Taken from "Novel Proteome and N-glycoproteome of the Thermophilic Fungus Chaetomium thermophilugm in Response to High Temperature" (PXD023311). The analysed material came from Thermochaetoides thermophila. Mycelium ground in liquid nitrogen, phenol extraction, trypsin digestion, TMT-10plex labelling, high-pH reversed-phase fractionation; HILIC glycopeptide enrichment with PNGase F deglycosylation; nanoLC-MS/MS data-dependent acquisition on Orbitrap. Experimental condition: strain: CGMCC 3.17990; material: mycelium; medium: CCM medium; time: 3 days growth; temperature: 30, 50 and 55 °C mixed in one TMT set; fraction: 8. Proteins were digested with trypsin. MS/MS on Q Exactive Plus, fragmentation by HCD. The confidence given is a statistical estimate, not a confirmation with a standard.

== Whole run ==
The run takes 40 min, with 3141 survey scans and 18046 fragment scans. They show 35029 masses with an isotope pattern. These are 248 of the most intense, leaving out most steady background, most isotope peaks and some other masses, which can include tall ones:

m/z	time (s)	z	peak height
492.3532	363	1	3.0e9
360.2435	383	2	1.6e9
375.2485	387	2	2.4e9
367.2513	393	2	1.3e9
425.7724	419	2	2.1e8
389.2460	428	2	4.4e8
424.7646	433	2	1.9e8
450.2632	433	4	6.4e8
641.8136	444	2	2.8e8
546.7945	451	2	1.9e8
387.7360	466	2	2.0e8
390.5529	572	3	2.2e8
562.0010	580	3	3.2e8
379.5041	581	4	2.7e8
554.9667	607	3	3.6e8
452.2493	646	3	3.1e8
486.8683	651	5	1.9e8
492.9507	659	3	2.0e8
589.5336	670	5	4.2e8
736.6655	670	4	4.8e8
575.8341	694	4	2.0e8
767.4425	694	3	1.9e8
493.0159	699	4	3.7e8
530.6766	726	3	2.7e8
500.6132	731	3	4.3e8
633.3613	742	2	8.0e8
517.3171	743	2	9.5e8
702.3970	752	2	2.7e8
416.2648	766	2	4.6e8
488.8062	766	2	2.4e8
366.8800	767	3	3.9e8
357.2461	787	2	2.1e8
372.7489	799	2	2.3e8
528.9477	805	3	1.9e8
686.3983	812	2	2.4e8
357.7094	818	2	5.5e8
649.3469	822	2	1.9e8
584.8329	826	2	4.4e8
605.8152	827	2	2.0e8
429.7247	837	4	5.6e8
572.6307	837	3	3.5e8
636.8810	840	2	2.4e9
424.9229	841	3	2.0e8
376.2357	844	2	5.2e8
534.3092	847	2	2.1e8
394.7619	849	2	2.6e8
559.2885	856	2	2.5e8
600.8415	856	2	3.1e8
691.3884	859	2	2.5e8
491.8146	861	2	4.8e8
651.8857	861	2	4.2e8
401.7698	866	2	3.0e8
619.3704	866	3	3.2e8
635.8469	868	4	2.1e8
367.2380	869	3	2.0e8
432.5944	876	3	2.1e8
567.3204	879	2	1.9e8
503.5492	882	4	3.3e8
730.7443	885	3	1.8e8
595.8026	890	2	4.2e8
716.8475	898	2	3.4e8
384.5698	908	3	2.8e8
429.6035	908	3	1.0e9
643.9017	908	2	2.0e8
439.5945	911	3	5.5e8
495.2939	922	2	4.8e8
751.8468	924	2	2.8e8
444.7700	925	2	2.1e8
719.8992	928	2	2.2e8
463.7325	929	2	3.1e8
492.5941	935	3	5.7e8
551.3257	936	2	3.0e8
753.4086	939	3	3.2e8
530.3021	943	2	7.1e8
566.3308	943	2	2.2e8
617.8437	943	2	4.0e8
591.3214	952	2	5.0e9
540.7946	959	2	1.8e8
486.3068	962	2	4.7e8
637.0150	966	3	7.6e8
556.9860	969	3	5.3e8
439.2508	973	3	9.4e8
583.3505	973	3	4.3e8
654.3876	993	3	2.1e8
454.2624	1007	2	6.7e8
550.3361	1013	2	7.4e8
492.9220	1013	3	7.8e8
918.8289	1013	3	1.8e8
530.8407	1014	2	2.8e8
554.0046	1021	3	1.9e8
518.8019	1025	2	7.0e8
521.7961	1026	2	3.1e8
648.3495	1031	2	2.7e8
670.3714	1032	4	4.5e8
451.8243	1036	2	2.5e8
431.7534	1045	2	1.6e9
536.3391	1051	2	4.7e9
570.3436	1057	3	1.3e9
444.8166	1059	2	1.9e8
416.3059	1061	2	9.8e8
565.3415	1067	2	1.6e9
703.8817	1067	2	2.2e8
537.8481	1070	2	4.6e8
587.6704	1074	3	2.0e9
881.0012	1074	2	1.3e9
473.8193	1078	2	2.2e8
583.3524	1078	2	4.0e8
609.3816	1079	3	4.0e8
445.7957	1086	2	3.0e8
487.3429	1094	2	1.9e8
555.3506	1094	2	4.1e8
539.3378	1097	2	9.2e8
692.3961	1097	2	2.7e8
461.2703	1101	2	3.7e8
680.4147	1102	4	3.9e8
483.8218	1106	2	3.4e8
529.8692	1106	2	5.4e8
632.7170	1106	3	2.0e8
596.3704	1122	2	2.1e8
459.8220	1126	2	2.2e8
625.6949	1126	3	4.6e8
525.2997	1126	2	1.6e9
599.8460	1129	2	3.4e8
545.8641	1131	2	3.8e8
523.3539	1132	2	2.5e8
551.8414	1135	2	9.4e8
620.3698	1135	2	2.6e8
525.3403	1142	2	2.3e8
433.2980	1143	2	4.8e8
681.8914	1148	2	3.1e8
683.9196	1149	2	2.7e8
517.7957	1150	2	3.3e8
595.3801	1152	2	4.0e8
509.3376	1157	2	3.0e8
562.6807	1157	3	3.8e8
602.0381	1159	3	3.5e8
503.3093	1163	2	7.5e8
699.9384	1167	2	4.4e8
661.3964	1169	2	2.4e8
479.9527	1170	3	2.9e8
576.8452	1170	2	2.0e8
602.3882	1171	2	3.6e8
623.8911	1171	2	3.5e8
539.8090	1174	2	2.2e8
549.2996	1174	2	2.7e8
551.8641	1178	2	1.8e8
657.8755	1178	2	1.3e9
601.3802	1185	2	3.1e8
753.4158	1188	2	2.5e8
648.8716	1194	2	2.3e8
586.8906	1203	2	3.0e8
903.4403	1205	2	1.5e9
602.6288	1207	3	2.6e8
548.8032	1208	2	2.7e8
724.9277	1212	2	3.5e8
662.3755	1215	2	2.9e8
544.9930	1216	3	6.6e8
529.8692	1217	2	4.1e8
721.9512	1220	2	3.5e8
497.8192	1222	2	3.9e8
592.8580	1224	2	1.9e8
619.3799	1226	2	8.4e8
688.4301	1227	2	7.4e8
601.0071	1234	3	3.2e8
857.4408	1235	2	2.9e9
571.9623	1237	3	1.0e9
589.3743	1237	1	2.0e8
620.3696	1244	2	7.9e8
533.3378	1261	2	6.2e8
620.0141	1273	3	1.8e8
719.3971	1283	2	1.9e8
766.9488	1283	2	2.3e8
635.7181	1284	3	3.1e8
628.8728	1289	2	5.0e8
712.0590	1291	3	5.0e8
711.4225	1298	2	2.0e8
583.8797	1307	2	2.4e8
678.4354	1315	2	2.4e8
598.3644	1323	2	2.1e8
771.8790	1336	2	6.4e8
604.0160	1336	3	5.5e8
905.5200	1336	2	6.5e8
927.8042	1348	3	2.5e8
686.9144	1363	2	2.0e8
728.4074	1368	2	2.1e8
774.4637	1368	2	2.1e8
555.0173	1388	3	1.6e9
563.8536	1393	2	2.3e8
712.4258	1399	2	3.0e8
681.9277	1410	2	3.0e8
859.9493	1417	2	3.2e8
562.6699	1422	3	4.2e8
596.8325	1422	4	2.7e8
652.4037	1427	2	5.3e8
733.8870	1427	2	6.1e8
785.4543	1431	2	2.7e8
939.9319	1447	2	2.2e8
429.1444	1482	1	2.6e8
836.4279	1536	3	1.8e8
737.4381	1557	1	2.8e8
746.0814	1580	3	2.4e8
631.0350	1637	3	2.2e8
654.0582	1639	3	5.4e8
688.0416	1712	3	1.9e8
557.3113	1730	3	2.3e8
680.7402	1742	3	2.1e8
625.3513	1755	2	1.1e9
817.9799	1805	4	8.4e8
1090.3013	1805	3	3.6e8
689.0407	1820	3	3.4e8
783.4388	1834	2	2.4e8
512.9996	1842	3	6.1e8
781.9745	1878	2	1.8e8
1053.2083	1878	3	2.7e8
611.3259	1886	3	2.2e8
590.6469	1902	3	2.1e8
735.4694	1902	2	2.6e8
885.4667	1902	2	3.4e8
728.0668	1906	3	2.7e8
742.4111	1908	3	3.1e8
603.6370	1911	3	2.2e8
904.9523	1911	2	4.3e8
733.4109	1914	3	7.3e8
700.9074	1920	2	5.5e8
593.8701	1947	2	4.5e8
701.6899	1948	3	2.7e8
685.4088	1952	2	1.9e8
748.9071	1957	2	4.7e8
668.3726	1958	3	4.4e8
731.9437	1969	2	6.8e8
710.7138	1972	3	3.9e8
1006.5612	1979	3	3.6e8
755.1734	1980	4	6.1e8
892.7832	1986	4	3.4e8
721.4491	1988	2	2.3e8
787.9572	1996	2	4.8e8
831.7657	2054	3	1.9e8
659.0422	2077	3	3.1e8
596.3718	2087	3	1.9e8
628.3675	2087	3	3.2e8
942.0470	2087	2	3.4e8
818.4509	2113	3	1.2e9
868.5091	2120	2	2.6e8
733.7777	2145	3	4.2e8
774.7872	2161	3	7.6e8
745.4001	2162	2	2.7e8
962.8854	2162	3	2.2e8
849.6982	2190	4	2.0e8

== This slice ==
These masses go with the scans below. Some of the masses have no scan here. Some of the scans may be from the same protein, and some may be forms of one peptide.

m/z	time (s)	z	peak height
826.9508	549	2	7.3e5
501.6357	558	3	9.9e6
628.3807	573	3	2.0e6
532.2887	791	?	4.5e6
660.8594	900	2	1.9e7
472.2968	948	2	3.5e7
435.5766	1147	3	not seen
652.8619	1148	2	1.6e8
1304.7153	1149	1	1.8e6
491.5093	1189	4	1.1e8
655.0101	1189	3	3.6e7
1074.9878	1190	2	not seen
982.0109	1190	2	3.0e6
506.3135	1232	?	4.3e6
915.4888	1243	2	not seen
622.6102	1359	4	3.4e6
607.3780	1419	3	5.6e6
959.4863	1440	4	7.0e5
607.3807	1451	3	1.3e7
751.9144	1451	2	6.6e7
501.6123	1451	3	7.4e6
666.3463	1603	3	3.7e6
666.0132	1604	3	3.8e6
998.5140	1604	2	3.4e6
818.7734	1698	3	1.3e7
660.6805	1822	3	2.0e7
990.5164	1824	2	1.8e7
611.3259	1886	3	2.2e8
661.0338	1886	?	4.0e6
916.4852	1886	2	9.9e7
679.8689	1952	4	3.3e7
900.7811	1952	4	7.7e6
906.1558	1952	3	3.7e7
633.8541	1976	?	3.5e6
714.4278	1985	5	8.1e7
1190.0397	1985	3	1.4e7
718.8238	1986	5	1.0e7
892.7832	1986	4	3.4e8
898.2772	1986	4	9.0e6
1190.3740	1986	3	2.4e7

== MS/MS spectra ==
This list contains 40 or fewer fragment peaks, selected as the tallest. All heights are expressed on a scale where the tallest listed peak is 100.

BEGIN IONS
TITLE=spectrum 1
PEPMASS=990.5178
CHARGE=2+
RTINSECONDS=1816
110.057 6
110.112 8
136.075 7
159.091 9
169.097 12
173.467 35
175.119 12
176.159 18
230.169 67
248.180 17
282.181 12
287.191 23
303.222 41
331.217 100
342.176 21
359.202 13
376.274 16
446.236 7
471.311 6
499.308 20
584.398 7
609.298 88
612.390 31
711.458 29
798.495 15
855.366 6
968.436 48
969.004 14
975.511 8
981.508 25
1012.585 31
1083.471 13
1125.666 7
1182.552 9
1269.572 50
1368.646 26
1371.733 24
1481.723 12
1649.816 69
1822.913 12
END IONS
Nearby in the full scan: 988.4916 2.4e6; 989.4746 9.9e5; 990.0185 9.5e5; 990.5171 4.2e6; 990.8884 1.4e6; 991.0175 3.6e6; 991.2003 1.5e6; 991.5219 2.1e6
What each peak is: 175.119 y1; 359.202 y3; 446.236 y4; 609.298 y5; 855.366 y7; 1083.471 y9; 1182.552 y10; 1269.572 y11; 1368.646 y12; 1481.723 y13; 1649.816 y15; 331.217 b1; 499.308 b3; 612.390 b4; 711.458 b5; 798.495 b6; 1012.585 b8; 1125.666 b9; 1371.733 b11; 342.176 y3-17; 303.222 a1; 471.311 a3; 584.398 a4; 981.508 precursor-18^2+; 169.097 int. PA; 282.181 int. PAL; 136.075 imm Y; 230.169 tag ion
Interpretation: (tmt)-TPALVSVDLMDYSPSR, probability 0.99

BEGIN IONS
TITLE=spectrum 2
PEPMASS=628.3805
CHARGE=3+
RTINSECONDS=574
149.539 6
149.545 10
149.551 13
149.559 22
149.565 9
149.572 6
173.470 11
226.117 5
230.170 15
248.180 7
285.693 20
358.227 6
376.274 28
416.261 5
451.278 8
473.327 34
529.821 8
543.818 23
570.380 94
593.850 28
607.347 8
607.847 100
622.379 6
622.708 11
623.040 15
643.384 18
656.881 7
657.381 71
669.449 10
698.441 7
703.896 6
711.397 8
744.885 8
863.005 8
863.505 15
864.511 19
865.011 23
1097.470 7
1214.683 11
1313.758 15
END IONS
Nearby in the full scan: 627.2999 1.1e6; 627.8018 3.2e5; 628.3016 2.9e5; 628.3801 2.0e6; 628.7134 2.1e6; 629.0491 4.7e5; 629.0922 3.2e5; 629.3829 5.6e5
What each peak is: 376.274 y1; 473.327 y2; 570.380 y3; 285.693 y3^2+; 669.449 y4; 451.278 b4^2+; 543.818 b6^2+; 1214.683 b7; 607.847 b7^2+; 1313.758 b8; 657.381 b8^2+; 622.379 precursor-18^3+; 622.708 precursor-17^3+; 230.170 tag ion; 623.040 precursor-17^3+ isotope
Interpretation: (tmt)-GK(tmt)QEGQQVPPK(tmt), probability 0.99

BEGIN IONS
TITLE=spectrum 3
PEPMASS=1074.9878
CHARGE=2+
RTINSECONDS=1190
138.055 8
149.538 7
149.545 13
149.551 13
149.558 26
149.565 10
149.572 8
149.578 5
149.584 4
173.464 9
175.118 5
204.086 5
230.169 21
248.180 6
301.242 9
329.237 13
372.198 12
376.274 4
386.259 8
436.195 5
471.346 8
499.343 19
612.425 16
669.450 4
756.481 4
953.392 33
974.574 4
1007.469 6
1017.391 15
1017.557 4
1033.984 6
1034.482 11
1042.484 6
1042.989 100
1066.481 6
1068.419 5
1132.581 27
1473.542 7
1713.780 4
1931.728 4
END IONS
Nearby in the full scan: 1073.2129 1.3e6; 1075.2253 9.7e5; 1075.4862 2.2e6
What each peak is: 175.118 y1; 436.195 y3; 1017.391 y8; 329.237 b1; 386.259 b2; 499.343 b3; 612.425 b4; 669.450 b5; 756.481 b6; 1017.557 b8; 1132.581 b9; 1713.780 b14; 372.198 y3-64; 953.392 y8-64; 1068.419 y9-64; 1473.542 y13-64; 301.242 a1; 471.346 a3; 1042.989 precursor-64^2+; 1066.481 precursor-17^2+; 230.169 tag ion
Interpretation: (tmt)-VGLIGSC(cam)TN(deam)SSYEDM(ox)NR, probability 0.99

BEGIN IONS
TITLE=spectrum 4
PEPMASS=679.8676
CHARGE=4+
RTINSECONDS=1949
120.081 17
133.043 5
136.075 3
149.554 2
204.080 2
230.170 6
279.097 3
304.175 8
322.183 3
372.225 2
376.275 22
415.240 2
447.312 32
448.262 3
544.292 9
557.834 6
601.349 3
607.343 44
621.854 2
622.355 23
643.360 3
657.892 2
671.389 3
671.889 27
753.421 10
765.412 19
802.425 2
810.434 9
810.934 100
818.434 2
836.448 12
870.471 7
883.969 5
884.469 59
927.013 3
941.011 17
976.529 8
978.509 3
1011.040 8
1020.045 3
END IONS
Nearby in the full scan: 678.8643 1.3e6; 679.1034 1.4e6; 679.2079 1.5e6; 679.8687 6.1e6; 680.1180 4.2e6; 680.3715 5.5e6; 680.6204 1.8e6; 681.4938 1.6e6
What each peak is: 376.275 y1; 447.312 y2; 607.343 y3; 304.175 y3^2+; 765.412 y5; 836.448 y6; 544.292 b3; 643.360 b4; 557.834 b6^2+; 622.355 b7^2+; 671.889 b8^2+; 753.421 b9^2+; 810.934 b10^2+; 884.469 b11^2+; 941.011 b12^2+; 976.529 b13^2+; 1020.045 b14^2+; 818.434 y6-18; 802.425 b10-17^2+; 1011.040 b14-18^2+; 279.097 int. YD; 601.349 int. NK(tmt)E; 120.081 imm F; 133.043 imm C(cam); 136.075 imm Y; 230.170 tag ion
Interpretation: (tmt)-ANEVNK(tmt)EVYDFLASAC(cam)AK(tmt), probability 0.99

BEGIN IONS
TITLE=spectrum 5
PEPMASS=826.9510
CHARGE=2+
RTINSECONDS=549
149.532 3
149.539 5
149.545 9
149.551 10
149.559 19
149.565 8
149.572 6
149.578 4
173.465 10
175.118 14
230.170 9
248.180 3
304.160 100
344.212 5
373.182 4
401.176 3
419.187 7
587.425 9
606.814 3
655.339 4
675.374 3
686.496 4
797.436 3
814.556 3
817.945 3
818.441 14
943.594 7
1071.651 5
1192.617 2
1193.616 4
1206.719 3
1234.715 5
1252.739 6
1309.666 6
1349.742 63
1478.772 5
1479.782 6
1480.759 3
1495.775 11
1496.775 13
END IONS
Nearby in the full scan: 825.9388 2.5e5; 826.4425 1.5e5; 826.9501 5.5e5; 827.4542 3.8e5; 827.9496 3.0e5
What each peak is: -
Interpretation: unknown

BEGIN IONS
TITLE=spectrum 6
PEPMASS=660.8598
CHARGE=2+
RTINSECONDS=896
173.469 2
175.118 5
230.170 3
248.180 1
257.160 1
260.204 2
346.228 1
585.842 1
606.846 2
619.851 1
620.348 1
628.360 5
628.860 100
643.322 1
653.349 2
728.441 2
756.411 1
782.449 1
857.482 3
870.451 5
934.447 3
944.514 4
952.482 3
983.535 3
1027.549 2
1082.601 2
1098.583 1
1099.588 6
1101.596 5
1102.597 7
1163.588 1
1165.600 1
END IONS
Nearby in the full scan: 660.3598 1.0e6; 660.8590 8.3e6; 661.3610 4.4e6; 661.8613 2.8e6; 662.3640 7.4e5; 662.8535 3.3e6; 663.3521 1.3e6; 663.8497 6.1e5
What each peak is: 175.118 y1; 728.441 y6; 857.482 y7; 944.514 y8; 934.447 b6; 257.160 y2-17; 643.322 b4-64; 756.411 b5-64; 870.451 b6-64; 983.535 b7-64; 1082.601 b8-64; 628.860 precursor-64^2+; 230.170 tag ion
Interpretation: (tmt)-M(ox)SENLNIVR, probability 0.90

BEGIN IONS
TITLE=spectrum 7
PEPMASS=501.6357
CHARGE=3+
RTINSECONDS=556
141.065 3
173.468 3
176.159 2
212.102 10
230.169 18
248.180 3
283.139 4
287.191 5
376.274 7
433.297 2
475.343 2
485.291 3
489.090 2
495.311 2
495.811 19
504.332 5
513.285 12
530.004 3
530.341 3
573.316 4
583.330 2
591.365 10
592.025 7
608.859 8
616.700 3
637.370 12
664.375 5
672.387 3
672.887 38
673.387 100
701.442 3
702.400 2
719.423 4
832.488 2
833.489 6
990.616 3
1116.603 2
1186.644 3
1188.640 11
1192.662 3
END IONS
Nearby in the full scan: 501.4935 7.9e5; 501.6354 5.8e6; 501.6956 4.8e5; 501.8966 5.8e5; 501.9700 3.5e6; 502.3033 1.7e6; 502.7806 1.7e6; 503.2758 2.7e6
What each peak is: 376.274 y1; 990.616 y4; 495.811 y4^2+; 608.859 y6^2+; 287.191 b1; 513.285 b3; 485.291 a3; 230.169 tag ion
Interpretation: (tmt)-GPEPC(cam)K(tmt)K(tmt), probability 0.80; alternatively something unlisted, probability 0.20

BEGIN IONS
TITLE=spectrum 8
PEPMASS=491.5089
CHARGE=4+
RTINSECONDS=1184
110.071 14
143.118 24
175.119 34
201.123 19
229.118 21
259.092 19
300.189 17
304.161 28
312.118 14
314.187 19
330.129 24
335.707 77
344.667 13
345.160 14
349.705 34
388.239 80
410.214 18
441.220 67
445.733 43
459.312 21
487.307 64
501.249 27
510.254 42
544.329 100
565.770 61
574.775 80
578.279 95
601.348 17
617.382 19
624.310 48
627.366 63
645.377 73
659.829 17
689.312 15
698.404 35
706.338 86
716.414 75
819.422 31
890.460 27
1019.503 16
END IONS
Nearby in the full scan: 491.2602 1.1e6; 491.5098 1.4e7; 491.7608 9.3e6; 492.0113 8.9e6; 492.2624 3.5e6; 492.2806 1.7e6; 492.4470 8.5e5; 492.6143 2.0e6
What each peak is: 175.119 y1; 304.161 y2; 441.220 y3; 578.279 y4; 706.338 y5; 819.422 y6; 410.214 y6^2+; 890.460 y7; 445.733 y7^2+; 1019.503 y8; 510.254 y8^2+; 574.775 y9^2+; 624.310 y10^2+; 659.829 y11^2+; 388.239 b2; 487.307 b3; 544.329 b4; 645.377 b5; 716.414 b6; 689.312 y5-17; 344.667 y5-18^2+; 345.160 y5-17^2+; 501.249 y8-18^2+; 565.770 y9-18^2+; 627.366 b5-18; 698.404 b6-18; 459.312 a3; 617.382 a5; 201.123 int. TV; 229.118 int. VE; 259.092 int. EE; 312.118 int. EEA-18; 330.129 int. EEA; 110.071 imm H
Interpretation: (tmt)-GTVGTAVEEAIQHHER, probability 0.99

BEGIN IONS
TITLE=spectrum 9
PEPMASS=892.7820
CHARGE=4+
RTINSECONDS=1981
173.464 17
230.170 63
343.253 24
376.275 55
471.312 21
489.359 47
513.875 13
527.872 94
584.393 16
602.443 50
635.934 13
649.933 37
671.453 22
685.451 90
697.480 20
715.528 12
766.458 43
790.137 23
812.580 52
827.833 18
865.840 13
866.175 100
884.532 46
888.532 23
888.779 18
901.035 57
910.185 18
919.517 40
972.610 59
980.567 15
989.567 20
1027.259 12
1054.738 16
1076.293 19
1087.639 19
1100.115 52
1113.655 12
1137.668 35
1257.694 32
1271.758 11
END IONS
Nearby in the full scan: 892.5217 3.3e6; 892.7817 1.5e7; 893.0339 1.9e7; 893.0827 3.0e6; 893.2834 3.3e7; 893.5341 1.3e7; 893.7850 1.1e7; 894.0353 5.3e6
What each peak is: 376.275 y1; 489.359 y2; 602.443 y3; 715.528 y4; 812.580 y5; 972.610 y6; 1087.639 y7; 1271.758 y9; 901.035 y12^2+; 1100.115 y15^2+; 1257.694 y18^2+; 343.253 b1; 471.312 b2; 584.393 b3; 697.480 b4; 1054.738 b5; 527.872 b5^2+; 649.933 b7^2+; 685.451 b8^2+; 884.532 b11^2+; 766.458 b14^3+; 790.137 b15^3+; 827.833 b16^3+; 866.175 b17^3+; 919.517 b18^3+; 989.567 b20^3+; 1027.259 b21^3+; 888.532 precursor-17^4+; 230.170 tag ion; 888.779 precursor-17^4+ isotope
Interpretation: (tmt)-LQILK(tmt)PFAPWDGK(tmt)DAIDC(cam)PILIK(tmt), probability 0.99

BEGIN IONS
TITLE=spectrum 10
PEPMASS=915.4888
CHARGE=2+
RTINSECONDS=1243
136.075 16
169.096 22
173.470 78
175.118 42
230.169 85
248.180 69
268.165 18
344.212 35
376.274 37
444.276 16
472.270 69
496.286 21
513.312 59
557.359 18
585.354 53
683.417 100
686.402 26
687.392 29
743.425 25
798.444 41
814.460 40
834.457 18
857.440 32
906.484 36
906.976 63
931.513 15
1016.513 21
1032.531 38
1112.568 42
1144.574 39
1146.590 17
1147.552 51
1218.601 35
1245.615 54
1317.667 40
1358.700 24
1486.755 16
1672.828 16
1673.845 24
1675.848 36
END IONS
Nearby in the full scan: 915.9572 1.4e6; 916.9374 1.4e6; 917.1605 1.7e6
What each peak is: 175.118 y1; 513.312 y5; 683.417 y7; 798.444 y8; 1016.513 y9; 1144.574 y11; 1245.615 y12; 1358.700 y13; 1486.755 y14; 344.212 b1; 472.270 b2; 585.354 b3; 686.402 b4; 743.425 b5; 814.460 b6; 1032.531 b7; 1147.552 b8; 1218.601 b9; 1317.667 b10; 496.286 y5-17; 444.276 a2; 557.359 a3; 906.484 precursor-18^2+; 906.976 precursor-17^2+; 169.096 int. PA; 268.165 int. AVP; 230.169 tag ion
Interpretation: (tmt)-NQLTGAW(diox)DAVPAVAR, probability 0.90

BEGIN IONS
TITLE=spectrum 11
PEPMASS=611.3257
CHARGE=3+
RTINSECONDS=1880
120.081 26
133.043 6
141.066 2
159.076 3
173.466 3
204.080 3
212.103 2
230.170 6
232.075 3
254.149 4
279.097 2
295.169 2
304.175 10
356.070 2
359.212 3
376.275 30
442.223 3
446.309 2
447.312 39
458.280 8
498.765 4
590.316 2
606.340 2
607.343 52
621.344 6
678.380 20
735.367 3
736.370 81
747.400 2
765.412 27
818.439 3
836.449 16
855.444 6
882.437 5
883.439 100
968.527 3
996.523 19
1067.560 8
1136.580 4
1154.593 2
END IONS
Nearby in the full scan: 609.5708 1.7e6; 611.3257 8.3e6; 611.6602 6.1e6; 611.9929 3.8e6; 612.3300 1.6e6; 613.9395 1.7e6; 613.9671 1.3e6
Relative to scan 4, this peptide measures about 884.49 Da lighter. Shared peaks include that scan's y1, y2, y3, y3^2+, y5 and y6.
What each peak is: 376.275 y1; 447.312 y2; 607.343 y3; 304.175 y3^2+; 678.380 y4; 765.412 y5; 836.449 y6; 359.212 b1; 458.280 b2; 621.344 b3; 736.370 b4; 883.439 b5; 996.523 b6; 1067.560 b7; 1154.593 b8; 590.316 y3-17; 747.400 y5-18; 818.439 y6-18; 1136.580 b8-18; 855.444 a5; 968.527 a6; 141.066 int. AS-18; 159.076 int. AS; 204.080 int. AC(cam)-28; 232.075 int. AC(cam); 279.097 int. YD; 120.081 imm F; 133.043 imm C(cam); 230.170 tag ion
Interpretation: (tmt)-EVYDFLASAC(cam)AK(tmt), probability 0.99

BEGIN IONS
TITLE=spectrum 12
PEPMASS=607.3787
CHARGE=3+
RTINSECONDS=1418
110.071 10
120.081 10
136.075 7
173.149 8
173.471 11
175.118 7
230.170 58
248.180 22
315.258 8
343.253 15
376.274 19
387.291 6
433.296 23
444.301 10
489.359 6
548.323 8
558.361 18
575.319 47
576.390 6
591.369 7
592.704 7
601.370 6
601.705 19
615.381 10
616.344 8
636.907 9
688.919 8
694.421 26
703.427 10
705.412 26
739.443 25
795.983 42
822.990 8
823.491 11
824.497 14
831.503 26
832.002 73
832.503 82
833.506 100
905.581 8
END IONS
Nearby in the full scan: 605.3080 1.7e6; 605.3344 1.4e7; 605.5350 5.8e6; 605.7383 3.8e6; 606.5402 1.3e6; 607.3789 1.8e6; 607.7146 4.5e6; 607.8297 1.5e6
What each peak is: 376.274 y1; 548.323 y2; 905.581 y3; 558.361 y5^2+; 615.381 y6^2+; 688.919 y7^2+; 739.443 y8^2+; 343.253 b1; 444.301 b2; 591.369 b3; 705.412 b4; 636.907 b7^2+; 315.258 a1; 601.370 precursor-18^3+; 601.705 precursor-17^3+; 120.081 imm F; 230.170 tag ion
Interpretation: (tmt)-LTFNPLK(tmt)D(cam)K(tmt), probability 0.90

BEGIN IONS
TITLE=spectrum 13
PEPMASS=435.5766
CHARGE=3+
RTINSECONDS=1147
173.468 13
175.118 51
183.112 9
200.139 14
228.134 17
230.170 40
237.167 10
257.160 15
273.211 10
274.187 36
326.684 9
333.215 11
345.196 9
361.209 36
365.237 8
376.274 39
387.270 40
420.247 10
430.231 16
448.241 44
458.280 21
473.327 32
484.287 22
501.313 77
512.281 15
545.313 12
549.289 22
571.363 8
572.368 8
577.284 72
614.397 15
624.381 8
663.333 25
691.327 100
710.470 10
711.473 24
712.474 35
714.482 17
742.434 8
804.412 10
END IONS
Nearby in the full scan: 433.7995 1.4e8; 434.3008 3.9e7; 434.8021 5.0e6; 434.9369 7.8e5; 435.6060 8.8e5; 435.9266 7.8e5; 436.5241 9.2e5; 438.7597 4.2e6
What each peak is: 175.118 y1; 274.187 y2; 387.270 y3; 501.313 y4; 614.397 y5; 361.209 b1; 448.241 b2; 577.284 b3; 691.327 b4; 804.412 b5; 257.160 y2-17; 484.287 y4-17; 430.231 b2-18; 333.215 a1; 420.247 a2; 549.289 a3; 663.333 a4; 200.139 int. NL-28; 228.134 int. NL; 230.170 tag ion
Interpretation: (tmt)-MSENLNIVR, probability 0.99

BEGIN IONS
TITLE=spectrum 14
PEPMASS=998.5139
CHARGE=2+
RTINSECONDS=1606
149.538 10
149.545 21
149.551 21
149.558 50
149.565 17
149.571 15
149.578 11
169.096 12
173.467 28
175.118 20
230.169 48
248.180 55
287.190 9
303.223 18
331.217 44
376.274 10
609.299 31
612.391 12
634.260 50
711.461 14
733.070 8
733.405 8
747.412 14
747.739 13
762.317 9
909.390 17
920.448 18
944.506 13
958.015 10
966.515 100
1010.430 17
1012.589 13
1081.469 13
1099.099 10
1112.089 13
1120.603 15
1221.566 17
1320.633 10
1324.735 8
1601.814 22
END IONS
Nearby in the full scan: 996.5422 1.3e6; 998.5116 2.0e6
Relative to scan 1, this peptide measures about 15.99 Da heavier. Shared peaks include scan 1's b1, b4, b5, b8, y1 and y5.
What each peak is: 175.118 y1; 609.299 y5; 331.217 b1; 612.391 b4; 711.461 b5; 1012.589 b8; 920.448 y8-64; 1081.469 y9-18; 1221.566 y11-64; 1320.633 y12-64; 1601.814 y15-64; 303.223 a1; 966.515 precursor-64^2+; 230.169 tag ion
Interpretation: (tmt)-TPALVSVDLM(ox)DYSPSR, probability 0.90

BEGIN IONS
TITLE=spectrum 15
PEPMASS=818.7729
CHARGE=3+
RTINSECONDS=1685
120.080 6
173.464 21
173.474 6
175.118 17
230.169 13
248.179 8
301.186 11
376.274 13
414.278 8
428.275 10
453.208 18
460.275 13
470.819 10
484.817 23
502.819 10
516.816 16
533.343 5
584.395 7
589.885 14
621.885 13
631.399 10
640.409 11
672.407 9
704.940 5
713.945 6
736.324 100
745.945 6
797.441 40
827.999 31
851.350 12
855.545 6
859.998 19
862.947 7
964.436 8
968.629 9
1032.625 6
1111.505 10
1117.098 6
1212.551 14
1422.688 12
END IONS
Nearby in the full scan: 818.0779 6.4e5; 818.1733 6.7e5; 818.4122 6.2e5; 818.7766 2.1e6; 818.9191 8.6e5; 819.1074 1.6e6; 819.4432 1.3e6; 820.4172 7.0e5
What each peak is: 175.118 y1; 453.208 y3; 736.324 y6; 851.350 y7; 964.436 y8; 1111.505 y9; 1212.551 y10; 1422.688 y12; 460.275 b4^2+; 1032.625 b5; 516.816 b5^2+; 621.885 b7^2+; 672.407 b8^2+; 745.945 b9^2+; 859.998 b11^2+; 855.545 b4-64; 968.629 b5-64; 797.441 precursor-64^3+; 120.080 imm F; 230.169 tag ion
Interpretation: (tmt)-K(tmt)QGM(ox)LPLTFIDPADYDR, probability 0.99

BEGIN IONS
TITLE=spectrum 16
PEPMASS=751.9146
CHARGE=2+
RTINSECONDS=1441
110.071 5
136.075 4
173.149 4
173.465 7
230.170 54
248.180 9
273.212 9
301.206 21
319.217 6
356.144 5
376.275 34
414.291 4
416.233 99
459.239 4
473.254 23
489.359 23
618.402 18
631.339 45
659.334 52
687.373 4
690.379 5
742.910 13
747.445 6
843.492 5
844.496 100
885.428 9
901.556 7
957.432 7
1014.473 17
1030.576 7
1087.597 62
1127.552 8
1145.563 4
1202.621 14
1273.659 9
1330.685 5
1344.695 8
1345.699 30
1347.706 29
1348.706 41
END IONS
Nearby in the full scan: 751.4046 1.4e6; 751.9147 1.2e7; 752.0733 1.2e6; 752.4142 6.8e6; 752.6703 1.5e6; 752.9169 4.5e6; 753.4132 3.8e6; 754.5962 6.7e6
What each peak is: 376.275 y1; 489.359 y2; 618.402 y3; 747.445 y4; 844.496 y5; 1030.576 y6; 1087.597 y7; 1202.621 y8; 301.206 b1; 416.233 b2; 473.254 b3; 659.334 b4; 885.428 b6; 1014.473 b7; 1127.552 b8; 273.212 a1; 631.339 a4; 742.910 precursor-18^2+; 356.144 int. PEE; 230.170 tag ion
Interpretation: (tmt)-AN(deam)GWPEELK(tmt), probability 0.99

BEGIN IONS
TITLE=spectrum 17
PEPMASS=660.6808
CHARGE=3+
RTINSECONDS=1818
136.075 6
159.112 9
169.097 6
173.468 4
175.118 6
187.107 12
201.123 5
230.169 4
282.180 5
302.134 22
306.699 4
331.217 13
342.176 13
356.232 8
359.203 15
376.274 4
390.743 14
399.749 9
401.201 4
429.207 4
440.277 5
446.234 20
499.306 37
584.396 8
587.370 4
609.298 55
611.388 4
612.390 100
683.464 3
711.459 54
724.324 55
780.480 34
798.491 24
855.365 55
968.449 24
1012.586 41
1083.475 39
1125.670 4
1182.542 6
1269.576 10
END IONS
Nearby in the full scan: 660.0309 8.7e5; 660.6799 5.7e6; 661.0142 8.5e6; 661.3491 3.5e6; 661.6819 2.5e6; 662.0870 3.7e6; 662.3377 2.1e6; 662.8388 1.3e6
Same neutral mass as scan 1, at another charge and at about the same time. Shared peaks include scan 1's y1, y3, y4, y5, y7, y9, y10 and y11.
What each peak is: 175.118 y1; 359.203 y3; 446.234 y4; 609.298 y5; 724.324 y6; 855.365 y7; 968.449 y8; 1083.475 y9; 1182.542 y10; 1269.576 y11; 331.217 b1; 499.306 b3; 612.390 b4; 711.459 b5; 798.491 b6; 1012.586 b8; 1125.670 b9; 342.176 y3-17; 429.207 y4-17; 780.480 b6-18; 584.396 a4; 683.464 a5; 159.112 int. VS-28; 169.097 int. PA; 187.107 int. VS; 282.180 int. PAL; 302.134 int. SVD; 401.201 int. VSVD; 136.075 imm Y; 230.169 tag ion
Interpretation: (tmt)-TPALVSVDLMDYSPSR, probability 0.99

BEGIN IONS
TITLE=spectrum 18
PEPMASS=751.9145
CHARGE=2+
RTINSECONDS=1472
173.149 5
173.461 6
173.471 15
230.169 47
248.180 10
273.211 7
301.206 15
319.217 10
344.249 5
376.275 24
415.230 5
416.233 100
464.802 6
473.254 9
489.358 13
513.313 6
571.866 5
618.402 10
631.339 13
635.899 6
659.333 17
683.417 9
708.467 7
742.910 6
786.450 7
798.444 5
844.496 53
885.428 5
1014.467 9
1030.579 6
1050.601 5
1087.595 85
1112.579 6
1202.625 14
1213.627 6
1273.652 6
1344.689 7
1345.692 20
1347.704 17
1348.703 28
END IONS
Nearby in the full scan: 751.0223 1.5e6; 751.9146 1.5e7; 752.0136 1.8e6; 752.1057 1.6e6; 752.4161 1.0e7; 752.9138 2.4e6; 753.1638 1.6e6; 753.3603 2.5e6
The same precursor as scan 16. Shared peaks include that scan's b7, y1, y2, y3, y5, y6, y7 and y8.
What each peak is: 376.275 y1; 489.358 y2; 618.402 y3; 844.496 y5; 1030.579 y6; 1087.595 y7; 1202.625 y8; 301.206 b1; 416.233 b2; 473.254 b3; 659.333 b4; 885.428 b6; 1014.467 b7; 273.211 a1; 631.339 a4; 742.910 precursor-18^2+; 230.169 tag ion
Interpretation: (tmt)-AN(deam)GWPEELK(tmt), probability 0.99

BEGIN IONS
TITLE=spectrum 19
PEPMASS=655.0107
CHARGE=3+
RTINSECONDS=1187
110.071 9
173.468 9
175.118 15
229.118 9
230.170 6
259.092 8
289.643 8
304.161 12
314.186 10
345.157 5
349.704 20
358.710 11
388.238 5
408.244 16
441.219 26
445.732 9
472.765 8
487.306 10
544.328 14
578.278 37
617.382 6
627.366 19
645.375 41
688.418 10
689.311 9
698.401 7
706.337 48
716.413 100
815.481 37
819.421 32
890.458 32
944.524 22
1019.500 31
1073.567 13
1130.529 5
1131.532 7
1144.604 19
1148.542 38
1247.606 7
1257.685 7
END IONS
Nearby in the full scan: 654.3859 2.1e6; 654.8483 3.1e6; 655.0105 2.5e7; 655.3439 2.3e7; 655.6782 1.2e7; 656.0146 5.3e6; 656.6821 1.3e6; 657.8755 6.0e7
Same neutral mass as scan 8, in a different charge state and at about the same time. The peaks in common include that scan's y2, y3, y4, y5, y6, y7, y7^2+ and y8.
What each peak is: 175.118 y1; 304.161 y2; 441.219 y3; 578.278 y4; 289.643 y4^2+; 706.337 y5; 819.421 y6; 890.458 y7; 445.732 y7^2+; 1019.500 y8; 1148.542 y9; 1247.606 y10; 388.238 b2; 487.306 b3; 544.328 b4; 645.375 b5; 716.413 b6; 815.481 b7; 944.524 b8; 1073.567 b9; 1144.604 b10; 1257.685 b11; 689.311 y5-17; 345.157 y5-17^2+; 1130.529 y9-18; 627.366 b5-18; 698.401 b6-18; 617.382 a5; 688.418 a6; 229.118 int. VE; 259.092 int. EE; 110.071 imm H; 230.170 tag ion; 1131.532 y9-18 isotope
Interpretation: (tmt)-GTVGTAVEEAIQHHER, probability 0.99

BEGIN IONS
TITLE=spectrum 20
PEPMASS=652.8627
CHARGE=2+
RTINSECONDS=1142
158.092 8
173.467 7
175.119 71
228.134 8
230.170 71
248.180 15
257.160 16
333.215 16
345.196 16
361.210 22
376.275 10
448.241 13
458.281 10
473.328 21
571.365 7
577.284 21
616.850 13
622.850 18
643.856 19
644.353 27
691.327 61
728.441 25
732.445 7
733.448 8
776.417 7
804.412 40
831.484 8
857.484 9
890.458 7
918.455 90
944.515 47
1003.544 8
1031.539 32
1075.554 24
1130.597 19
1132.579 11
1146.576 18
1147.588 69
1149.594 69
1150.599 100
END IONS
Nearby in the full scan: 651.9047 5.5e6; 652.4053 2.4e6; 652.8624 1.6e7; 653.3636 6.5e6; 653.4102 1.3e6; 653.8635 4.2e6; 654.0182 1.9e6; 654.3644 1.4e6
Same neutral mass as scan 13, at another charge and at about the same time. Recurring here: scan 13's b1, b2, b3, b4, b5 and y1.
What each peak is: 175.119 y1; 728.441 y6; 857.484 y7; 944.515 y8; 361.210 b1; 448.241 b2; 577.284 b3; 691.327 b4; 804.412 b5; 918.455 b6; 1031.539 b7; 1130.597 b8; 158.092 y1-17; 257.160 y2-17; 333.215 a1; 776.417 a5; 890.458 a6; 1003.544 a7; 643.856 precursor-18^2+; 644.353 precursor-17^2+; 228.134 int. NL; 230.170 tag ion
Interpretation: (tmt)-MSENLNIVR, probability 0.99

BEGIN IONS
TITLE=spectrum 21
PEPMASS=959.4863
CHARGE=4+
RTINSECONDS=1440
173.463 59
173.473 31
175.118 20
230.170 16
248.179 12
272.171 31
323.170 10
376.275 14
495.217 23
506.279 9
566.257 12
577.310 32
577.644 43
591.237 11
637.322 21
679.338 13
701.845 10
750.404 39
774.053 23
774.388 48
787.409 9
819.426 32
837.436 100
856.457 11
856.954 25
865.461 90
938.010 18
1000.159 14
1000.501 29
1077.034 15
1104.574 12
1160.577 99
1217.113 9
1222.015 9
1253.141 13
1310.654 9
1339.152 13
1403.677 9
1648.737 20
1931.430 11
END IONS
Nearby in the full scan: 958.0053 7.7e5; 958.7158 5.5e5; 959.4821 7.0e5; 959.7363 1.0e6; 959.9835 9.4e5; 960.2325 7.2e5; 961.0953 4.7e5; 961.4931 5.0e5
What each peak is: 175.118 y1; 865.461 y13^2+; 577.310 y13^3+; 1160.577 y19^2+; 774.053 y19^3+; 1217.113 y20^2+; 1000.159 y26^3+; 506.279 b2; 637.322 b3; 750.404 b4; 837.436 b5; 856.457 y13-18^2+; 856.954 y13-17^2+; 819.426 b5-18; 323.170 int. PPQ; 495.217 int. PPQGD; 566.257 int. PPQGDA; 591.237 int. PAGSYD; 230.170 tag ion; 577.644 y13^3+ isotope; 774.388 y19^3+ isotope; 1000.501 y26^3+ isotope
Interpretation: (tmt)-EFMLSPPQGDALPAGSYDPGRDTYQAPPK(tmt)DR, probability 0.90

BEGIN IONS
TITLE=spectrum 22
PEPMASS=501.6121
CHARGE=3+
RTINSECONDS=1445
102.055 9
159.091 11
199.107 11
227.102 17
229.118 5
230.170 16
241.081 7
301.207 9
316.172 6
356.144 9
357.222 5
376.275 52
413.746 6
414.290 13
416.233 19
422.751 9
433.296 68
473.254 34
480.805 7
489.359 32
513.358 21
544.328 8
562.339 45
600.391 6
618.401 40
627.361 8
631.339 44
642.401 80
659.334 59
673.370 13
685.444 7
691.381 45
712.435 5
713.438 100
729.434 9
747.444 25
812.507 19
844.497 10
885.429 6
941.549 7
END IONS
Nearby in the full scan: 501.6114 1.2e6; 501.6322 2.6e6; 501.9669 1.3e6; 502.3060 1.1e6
Same neutral mass as scan 18, at another charge and at about the same time. Shared peaks include that scan's b2, b3, b4, b6, y1, y2, y3 and y5.
What each peak is: 376.275 y1; 489.359 y2; 618.401 y3; 747.444 y4; 844.497 y5; 422.751 y5^2+; 301.207 b1; 416.233 b2; 473.254 b3; 659.334 b4; 885.429 b6; 600.391 y3-18; 729.434 y4-18; 413.746 y5-18^2+; 631.339 a4; 356.144 int. PEE; 102.055 imm E; 159.091 imm W; 230.170 tag ion
Interpretation: (tmt)-AN(deam)GWPEELK(tmt), probability 0.99

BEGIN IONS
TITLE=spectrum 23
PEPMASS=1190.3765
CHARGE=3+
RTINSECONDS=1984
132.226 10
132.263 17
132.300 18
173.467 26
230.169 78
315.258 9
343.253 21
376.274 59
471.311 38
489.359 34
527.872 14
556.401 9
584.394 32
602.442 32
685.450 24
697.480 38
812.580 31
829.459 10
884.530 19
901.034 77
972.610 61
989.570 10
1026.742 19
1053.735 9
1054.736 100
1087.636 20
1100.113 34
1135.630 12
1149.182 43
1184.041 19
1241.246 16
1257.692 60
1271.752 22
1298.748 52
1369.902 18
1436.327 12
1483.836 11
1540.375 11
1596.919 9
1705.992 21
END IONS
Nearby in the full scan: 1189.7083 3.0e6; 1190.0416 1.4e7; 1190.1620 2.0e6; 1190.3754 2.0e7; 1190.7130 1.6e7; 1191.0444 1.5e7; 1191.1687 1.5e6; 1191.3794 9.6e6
What each peak is: 376.274 y1; 489.359 y2; 602.442 y3; 812.580 y5; 972.610 y6; 1087.636 y7; 1271.752 y9; 901.034 y12^2+; 1100.113 y15^2+; 1135.630 y16^2+; 1257.692 y18^2+; 1436.327 y19^2+; 343.253 b1; 471.311 b2; 584.394 b3; 697.480 b4; 1054.736 b5; 527.872 b5^2+; 1369.902 b8; 685.450 b8^2+; 884.530 b11^2+; 1149.182 b14^2+; 1241.246 b16^2+; 1298.748 b17^2+; 1483.836 b20^2+; 1540.375 b21^2+; 1596.919 b22^2+; 315.258 a1; 556.401 a3; 1026.742 a5; 1184.041 precursor-18^3+; 230.169 tag ion
Interpretation: (tmt)-LQILK(tmt)PFAPWDGK(tmt)DAIDC(cam)PILIK(tmt) via the M+1 peak, probability 0.99

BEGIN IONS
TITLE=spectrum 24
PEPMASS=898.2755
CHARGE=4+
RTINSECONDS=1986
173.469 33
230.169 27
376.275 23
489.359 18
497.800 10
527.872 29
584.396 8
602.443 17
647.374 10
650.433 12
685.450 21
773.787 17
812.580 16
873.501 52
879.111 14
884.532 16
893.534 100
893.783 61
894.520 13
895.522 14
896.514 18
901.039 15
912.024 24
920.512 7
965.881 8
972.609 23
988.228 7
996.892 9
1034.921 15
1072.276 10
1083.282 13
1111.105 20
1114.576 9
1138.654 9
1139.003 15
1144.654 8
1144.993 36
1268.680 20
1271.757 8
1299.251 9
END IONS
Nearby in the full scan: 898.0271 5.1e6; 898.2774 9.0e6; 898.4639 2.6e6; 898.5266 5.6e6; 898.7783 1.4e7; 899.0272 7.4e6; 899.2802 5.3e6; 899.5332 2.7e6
Compared with scan 9, this peptide measures about 21.97 Da heavier. Recurring here: that scan's b8^2+, b11^2+, y1, y2, y3, y5, y6 and y9. Moved by the same mass, divided by the ion's charge: that scan's b14^3+ to 773.787, b17^3+ to 873.501, b20^3+ to 996.892, y12^2+ to 912.024, y15^2+ to 1111.105.
What each peak is: 376.275 y1; 489.359 y2; 602.443 y3; 812.580 y5; 972.609 y6; 1271.757 y9; 912.024 y12^2+; 1111.105 y15^2+; 1268.680 y18^2+; 1083.282 y22^3+; 584.396 b3; 527.872 b5^2+; 685.450 b8^2+; 884.532 b11^2+; 773.787 b14^3+; 873.501 b17^3+; 996.892 b20^3+; 1072.276 b22^3+; 893.783 precursor-18^4+; 230.169 tag ion
Interpretation: (tmt)-LQILK(tmt)PFAPWDGK(tmt)DAIDC(cam)PILIK(tmt) plus a sodium ion in place of a proton (+21.982 Da), site not determined, probability 0.90

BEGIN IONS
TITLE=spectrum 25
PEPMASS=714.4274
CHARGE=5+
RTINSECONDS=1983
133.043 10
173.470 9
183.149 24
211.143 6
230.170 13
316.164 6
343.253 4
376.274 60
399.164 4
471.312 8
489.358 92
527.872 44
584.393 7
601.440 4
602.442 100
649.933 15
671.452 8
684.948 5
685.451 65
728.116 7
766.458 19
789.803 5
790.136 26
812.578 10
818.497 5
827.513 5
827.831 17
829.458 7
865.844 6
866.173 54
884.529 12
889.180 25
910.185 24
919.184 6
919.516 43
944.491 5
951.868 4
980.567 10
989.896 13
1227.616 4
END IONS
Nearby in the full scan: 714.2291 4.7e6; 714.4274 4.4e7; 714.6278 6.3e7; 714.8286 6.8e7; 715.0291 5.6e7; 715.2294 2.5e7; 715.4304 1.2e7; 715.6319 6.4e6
The same neutral mass as scan 9, in a different charge state and at about the same time. Recurring here: that scan's b15^3+, b16^3+, b17^3+, b18^3+, y1, y2, y3 and y5.
What each peak is: 376.274 y1; 489.358 y2; 602.442 y3; 812.578 y5; 343.253 b1; 471.312 b2; 584.393 b3; 527.872 b5^2+; 649.933 b7^2+; 685.451 b8^2+; 884.529 b11^2+; 728.116 b13^3+; 766.458 b14^3+; 790.136 b15^3+; 827.831 b16^3+; 866.173 b17^3+; 919.516 b18^3+; 951.868 b19^3+; 818.497 b10-17^2+; 183.149 int. PI-28; 211.143 int. PI; 316.164 int. PFA; 399.164 int. PWD; 133.043 imm C(cam); 230.170 tag ion
Interpretation: (tmt)-LQILK(tmt)PFAPWDGK(tmt)DAIDC(cam)PILIK(tmt), probability 0.99

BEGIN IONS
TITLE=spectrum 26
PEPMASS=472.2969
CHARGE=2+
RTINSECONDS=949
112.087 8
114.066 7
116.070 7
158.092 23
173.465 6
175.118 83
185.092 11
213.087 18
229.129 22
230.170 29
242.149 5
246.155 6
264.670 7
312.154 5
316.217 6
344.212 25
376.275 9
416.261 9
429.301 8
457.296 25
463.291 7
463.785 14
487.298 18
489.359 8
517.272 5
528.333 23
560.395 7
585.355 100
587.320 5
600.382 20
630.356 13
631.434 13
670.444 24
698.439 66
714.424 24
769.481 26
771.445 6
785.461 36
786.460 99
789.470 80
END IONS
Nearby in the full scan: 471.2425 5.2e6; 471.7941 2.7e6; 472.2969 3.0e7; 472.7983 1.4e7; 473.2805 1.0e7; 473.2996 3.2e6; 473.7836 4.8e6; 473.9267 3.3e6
What each peak is: 175.118 y1; 246.155 y2; 416.261 y4; 487.298 y5; 600.382 y6; 344.212 b1; 457.296 b2; 528.333 b3; 585.355 b4; 698.439 b5; 769.481 b6; 158.092 y1-17; 229.129 y2-17; 316.217 a1; 429.301 a2; 670.444 a5; 463.291 precursor-18^2+; 463.785 precursor-17^2+; 242.149 int. LAG; 112.087 imm R-17; 230.170 tag ion
Interpretation: (tmt)-NLAGLAR, probability 0.99

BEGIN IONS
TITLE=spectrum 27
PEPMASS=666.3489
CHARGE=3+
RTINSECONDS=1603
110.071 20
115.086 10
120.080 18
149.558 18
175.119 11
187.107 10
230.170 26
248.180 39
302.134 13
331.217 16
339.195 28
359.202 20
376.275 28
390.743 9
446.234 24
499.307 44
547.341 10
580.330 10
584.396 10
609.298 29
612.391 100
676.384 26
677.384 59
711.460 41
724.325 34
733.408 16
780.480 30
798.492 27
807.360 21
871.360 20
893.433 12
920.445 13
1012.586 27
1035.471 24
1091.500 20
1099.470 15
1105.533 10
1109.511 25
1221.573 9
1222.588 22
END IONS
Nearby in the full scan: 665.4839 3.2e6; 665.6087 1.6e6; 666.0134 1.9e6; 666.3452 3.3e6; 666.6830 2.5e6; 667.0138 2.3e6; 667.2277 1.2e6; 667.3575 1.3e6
What each peak is: 175.119 y1; 359.202 y3; 446.234 y4; 609.298 y5; 724.325 y6; 871.360 y7; 1099.470 y9; 331.217 b1; 499.307 b3; 612.391 b4; 711.460 b5; 798.492 b6; 1012.586 b8; 807.360 y7-64; 920.445 y8-64; 1035.471 y9-64; 1221.573 y11-64; 780.480 b6-18; 584.396 a4; 187.107 int. VS; 302.134 int. SVD; 230.170 tag ion
Interpretation: (tmt)-TPALVSVDLM(ox)DYSPSR via the M+1 peak, probability 0.99

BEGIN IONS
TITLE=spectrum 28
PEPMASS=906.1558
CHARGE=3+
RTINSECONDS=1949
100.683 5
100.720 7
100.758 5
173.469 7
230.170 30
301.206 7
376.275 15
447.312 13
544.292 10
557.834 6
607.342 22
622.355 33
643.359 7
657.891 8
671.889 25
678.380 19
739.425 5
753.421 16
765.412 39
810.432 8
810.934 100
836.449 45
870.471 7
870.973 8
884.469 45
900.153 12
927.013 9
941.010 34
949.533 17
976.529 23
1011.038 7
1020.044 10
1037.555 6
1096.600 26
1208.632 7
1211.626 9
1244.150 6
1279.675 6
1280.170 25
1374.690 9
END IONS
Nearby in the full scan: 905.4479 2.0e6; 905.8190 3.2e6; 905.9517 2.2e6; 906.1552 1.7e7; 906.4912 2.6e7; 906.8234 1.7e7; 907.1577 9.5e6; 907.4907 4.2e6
The same neutral mass as scan 4, at another charge and at about the same time. The peaks in common include scan 4's b12^2+, b13^2+, b14^2+, y1, y2, y3, y5 and y6.
What each peak is: 376.275 y1; 447.312 y2; 607.342 y3; 678.380 y4; 765.412 y5; 836.449 y6; 949.533 y7; 1096.600 y8; 1211.626 y9; 1374.690 y10; 1037.555 y14^2+; 1208.632 y17^2+; 301.206 b1; 544.292 b3; 643.359 b4; 557.834 b6^2+; 622.355 b7^2+; 671.889 b8^2+; 753.421 b9^2+; 810.934 b10^2+; 884.469 b11^2+; 941.010 b12^2+; 976.529 b13^2+; 1020.044 b14^2+; 1011.038 b14-18^2+; 900.153 precursor-18^3+; 230.170 tag ion
Interpretation: (tmt)-ANEVNK(tmt)EVYDFLASAC(cam)AK(tmt), probability 0.99

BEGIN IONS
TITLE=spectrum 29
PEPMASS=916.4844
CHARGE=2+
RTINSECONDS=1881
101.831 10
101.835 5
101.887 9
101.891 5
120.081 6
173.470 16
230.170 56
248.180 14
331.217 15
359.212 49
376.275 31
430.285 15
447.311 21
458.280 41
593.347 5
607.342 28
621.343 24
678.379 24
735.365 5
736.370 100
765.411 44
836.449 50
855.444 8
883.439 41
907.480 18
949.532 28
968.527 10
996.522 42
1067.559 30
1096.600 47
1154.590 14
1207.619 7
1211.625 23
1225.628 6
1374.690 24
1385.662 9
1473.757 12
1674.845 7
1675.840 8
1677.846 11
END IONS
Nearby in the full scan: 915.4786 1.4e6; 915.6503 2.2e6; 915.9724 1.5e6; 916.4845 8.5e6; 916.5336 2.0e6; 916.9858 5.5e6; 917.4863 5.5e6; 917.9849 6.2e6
Same neutral mass as scan 11, at another charge and at about the same time. The peaks in common include scan 11's b7, b8, y1, y2, y3, y4, y5 and y6.
What each peak is: 376.275 y1; 447.311 y2; 607.342 y3; 678.379 y4; 765.411 y5; 836.449 y6; 949.532 y7; 1096.600 y8; 1211.625 y9; 1374.690 y10; 1473.757 y11; 359.212 b1; 458.280 b2; 621.343 b3; 736.370 b4; 883.439 b5; 996.522 b6; 1067.559 b7; 1154.590 b8; 1225.628 b9; 1385.662 b10; 1207.619 b9-18; 331.217 a1; 430.285 a2; 593.347 a3; 855.444 a5; 968.527 a6; 907.480 precursor-18^2+; 120.081 imm F; 230.170 tag ion
Interpretation: (tmt)-EVYDFLASAC(cam)AK(tmt), probability 0.99

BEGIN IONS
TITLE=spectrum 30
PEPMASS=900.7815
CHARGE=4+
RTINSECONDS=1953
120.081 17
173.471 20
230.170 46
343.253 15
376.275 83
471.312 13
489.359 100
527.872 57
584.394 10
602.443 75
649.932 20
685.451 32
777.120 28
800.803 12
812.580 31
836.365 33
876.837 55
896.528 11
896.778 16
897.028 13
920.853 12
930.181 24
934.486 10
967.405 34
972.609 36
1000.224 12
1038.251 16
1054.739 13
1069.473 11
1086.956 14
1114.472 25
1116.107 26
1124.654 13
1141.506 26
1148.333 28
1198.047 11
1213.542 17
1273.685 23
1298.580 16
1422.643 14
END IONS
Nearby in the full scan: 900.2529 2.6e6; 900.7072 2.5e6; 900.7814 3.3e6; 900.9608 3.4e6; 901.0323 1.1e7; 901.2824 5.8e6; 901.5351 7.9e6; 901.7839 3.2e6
Against scan 25, this peptide measures about 32.00 Da heavier. Recurring here: scan 25's b3, b5^2+, b7^2+, b8^2+, y1, y2, y3 and y5. Shifted by that mass, divided by the ion's charge: that scan's b14^3+ to 777.120, b15^3+ to 800.803, b17^3+ to 876.837, b18^3+ to 930.181.
What each peak is: 376.275 y1; 489.359 y2; 602.443 y3; 812.580 y5; 972.609 y6; 1116.107 y15^2+; 1273.685 y18^2+; 343.253 b1; 471.312 b2; 584.394 b3; 1054.739 b5; 527.872 b5^2+; 649.932 b7^2+; 685.451 b8^2+; 777.120 b14^3+; 800.803 b15^3+; 876.837 b17^3+; 930.181 b18^3+; 1000.224 b20^3+; 896.528 precursor-17^4+; 120.081 imm F; 230.170 tag ion; 896.778 precursor-17^4+ isotope; 897.028 precursor-17^4+ 2nd isotope
Interpretation: (tmt)-LQILK(tmt)PFAPW(diox)DGK(tmt)DAIDC(cam)PILIK(tmt), probability 0.80; alternatively something unlisted, probability 0.20

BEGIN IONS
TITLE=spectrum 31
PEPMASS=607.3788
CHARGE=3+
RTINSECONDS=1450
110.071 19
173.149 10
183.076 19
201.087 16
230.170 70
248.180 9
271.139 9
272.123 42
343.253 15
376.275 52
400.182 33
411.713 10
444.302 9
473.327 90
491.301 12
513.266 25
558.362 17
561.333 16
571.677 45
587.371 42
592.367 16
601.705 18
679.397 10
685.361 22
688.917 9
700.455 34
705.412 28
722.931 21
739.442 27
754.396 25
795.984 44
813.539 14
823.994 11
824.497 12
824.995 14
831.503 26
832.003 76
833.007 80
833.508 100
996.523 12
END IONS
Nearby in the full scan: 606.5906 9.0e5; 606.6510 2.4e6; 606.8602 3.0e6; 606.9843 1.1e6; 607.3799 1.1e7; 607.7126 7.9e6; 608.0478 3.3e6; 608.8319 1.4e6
Same neutral mass and time as scan 12, whose b2, b4, y5^2+, y7^2+ and y8^2+ are here too. So it is probably the same peptide, although on its own this scan gives no match.
What each peak is: -
Interpretation: not identified

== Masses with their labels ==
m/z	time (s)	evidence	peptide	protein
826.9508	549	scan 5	unlabelled	-
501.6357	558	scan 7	(tmt)-GPEPC(cam)K(tmt)K(tmt) (uncertain)	Uncharacterized protein (G0S0U0), if the peptide is right
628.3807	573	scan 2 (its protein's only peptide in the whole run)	(tmt)-GK(tmt)QEGQQVPPK(tmt)	Translation initiation factor eIF2B subunit delta (G0S811) (rests on one peptide)
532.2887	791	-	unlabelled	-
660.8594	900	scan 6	(tmt)-M(ox)SENLNIVR	Aconitate hydratase, mitochondrial (G0SB45)
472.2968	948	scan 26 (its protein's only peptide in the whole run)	(tmt)-NLAGLAR	2',3'-cyclic-nucleotide 3'-phosphodiesterase (G0S975) (rests on one peptide)
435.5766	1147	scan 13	(tmt)-MSENLNIVR	Aconitate hydratase, mitochondrial (G0SB45)
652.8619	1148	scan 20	(tmt)-MSENLNIVR	Aconitate hydratase, mitochondrial (G0SB45)
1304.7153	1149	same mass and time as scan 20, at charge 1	(tmt)-MSENLNIVR	Aconitate hydratase, mitochondrial (G0SB45)
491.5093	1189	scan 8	(tmt)-GTVGTAVEEAIQHHER	Uncharacterized protein (G0S0U0)
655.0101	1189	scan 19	(tmt)-GTVGTAVEEAIQHHER	Uncharacterized protein (G0S0U0)
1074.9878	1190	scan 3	(tmt)-VGLIGSC(cam)TN(deam)SSYEDM(ox)NR	Aconitate hydratase, mitochondrial (G0SB45)
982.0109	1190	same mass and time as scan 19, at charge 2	(tmt)-GTVGTAVEEAIQHHER	Uncharacterized protein (G0S0U0)
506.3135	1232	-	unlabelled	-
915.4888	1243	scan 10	(tmt)-NQLTGAW(diox)DAVPAVAR	Aconitate hydratase, mitochondrial (G0SB45)
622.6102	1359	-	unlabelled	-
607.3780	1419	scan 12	(tmt)-LTFNPLK(tmt)D(cam)K(tmt)	Aconitate hydratase, mitochondrial (G0SB45)
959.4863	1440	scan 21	(tmt)-EFMLSPPQGDALPAGSYDPGRDTYQAPPK(tmt)DR	Aconitate hydratase, mitochondrial (G0SB45)
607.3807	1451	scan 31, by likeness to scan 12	(tmt)-LTFNPLK(tmt)D(cam)K(tmt)	Aconitate hydratase, mitochondrial (G0SB45)
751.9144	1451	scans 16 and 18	(tmt)-AN(deam)GWPEELK(tmt)	Aconitate hydratase, mitochondrial (G0SB45)
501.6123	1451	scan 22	(tmt)-AN(deam)GWPEELK(tmt)	Aconitate hydratase, mitochondrial (G0SB45)
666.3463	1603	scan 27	(tmt)-TPALVSVDLM(ox)DYSPSR via the M+1 peak	Uncharacterized protein (G0S0U0)
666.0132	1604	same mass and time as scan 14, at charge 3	(tmt)-TPALVSVDLM(ox)DYSPSR	Uncharacterized protein (G0S0U0)
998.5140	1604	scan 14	(tmt)-TPALVSVDLM(ox)DYSPSR	Uncharacterized protein (G0S0U0)
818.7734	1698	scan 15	(tmt)-K(tmt)QGM(ox)LPLTFIDPADYDR	Aconitate hydratase, mitochondrial (G0SB45)
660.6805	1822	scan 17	(tmt)-TPALVSVDLMDYSPSR	Uncharacterized protein (G0S0U0)
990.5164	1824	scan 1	(tmt)-TPALVSVDLMDYSPSR	Uncharacterized protein (G0S0U0)
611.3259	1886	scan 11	(tmt)-EVYDFLASAC(cam)AK(tmt)	Aconitate hydratase, mitochondrial (G0SB45)
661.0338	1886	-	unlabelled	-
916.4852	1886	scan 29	(tmt)-EVYDFLASAC(cam)AK(tmt)	Aconitate hydratase, mitochondrial (G0SB45)
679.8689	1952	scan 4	(tmt)-ANEVNK(tmt)EVYDFLASAC(cam)AK(tmt)	Aconitate hydratase, mitochondrial (G0SB45)
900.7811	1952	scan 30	(tmt)-LQILK(tmt)PFAPW(diox)DGK(tmt)DAIDC(cam)PILIK(tmt) (uncertain)	Aconitate hydratase, mitochondrial (G0SB45), if the peptide is right
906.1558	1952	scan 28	(tmt)-ANEVNK(tmt)EVYDFLASAC(cam)AK(tmt)	Aconitate hydratase, mitochondrial (G0SB45)
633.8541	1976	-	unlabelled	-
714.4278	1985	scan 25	(tmt)-LQILK(tmt)PFAPWDGK(tmt)DAIDC(cam)PILIK(tmt)	Aconitate hydratase, mitochondrial (G0SB45)
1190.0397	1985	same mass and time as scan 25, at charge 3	(tmt)-LQILK(tmt)PFAPWDGK(tmt)DAIDC(cam)PILIK(tmt)	Aconitate hydratase, mitochondrial (G0SB45)
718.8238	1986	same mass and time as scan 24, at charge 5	(tmt)-LQILK(tmt)PFAPWDGK(tmt)DAIDC(cam)PILIK(tmt) + a sodium ion in place of a proton (+21.982 Da) (site open)	Aconitate hydratase, mitochondrial (G0SB45)
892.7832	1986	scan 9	(tmt)-LQILK(tmt)PFAPWDGK(tmt)DAIDC(cam)PILIK(tmt)	Aconitate hydratase, mitochondrial (G0SB45)
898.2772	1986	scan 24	(tmt)-LQILK(tmt)PFAPWDGK(tmt)DAIDC(cam)PILIK(tmt) and a sodium ion in place of a proton (+21.982 Da), position not fixed by the fragments	Aconitate hydratase, mitochondrial (G0SB45)
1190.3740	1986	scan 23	(tmt)-LQILK(tmt)PFAPWDGK(tmt)DAIDC(cam)PILIK(tmt) via the M+1 peak	Aconitate hydratase, mitochondrial (G0SB45)

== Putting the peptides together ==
- Scans 1, 8, 14, 17, 19 and 27: 2 peptides of Uncharacterized protein (CTHT_0011220, G0S0U0, Chaetomium thermophilum). These scans cover residues 204-219 and 223-238 of its 461 residues. Scan 7 may belong here too.
- Scans 3, 4, 6, 9, 10, 11, 12, 13, 15, 16, 18, 20, 21, 22, 23, 24, 25, 28 and 29: 10 peptides of Aconitate hydratase, mitochondrial (CTHT_0048840, G0SB45, Chaetomium thermophilum). These scans cover residues 54-62, 149-166, 354-379, 489-497, 505-535, 549-571, 618-632 and 685-701 of its 764 residues. Scan 30 may belong here too.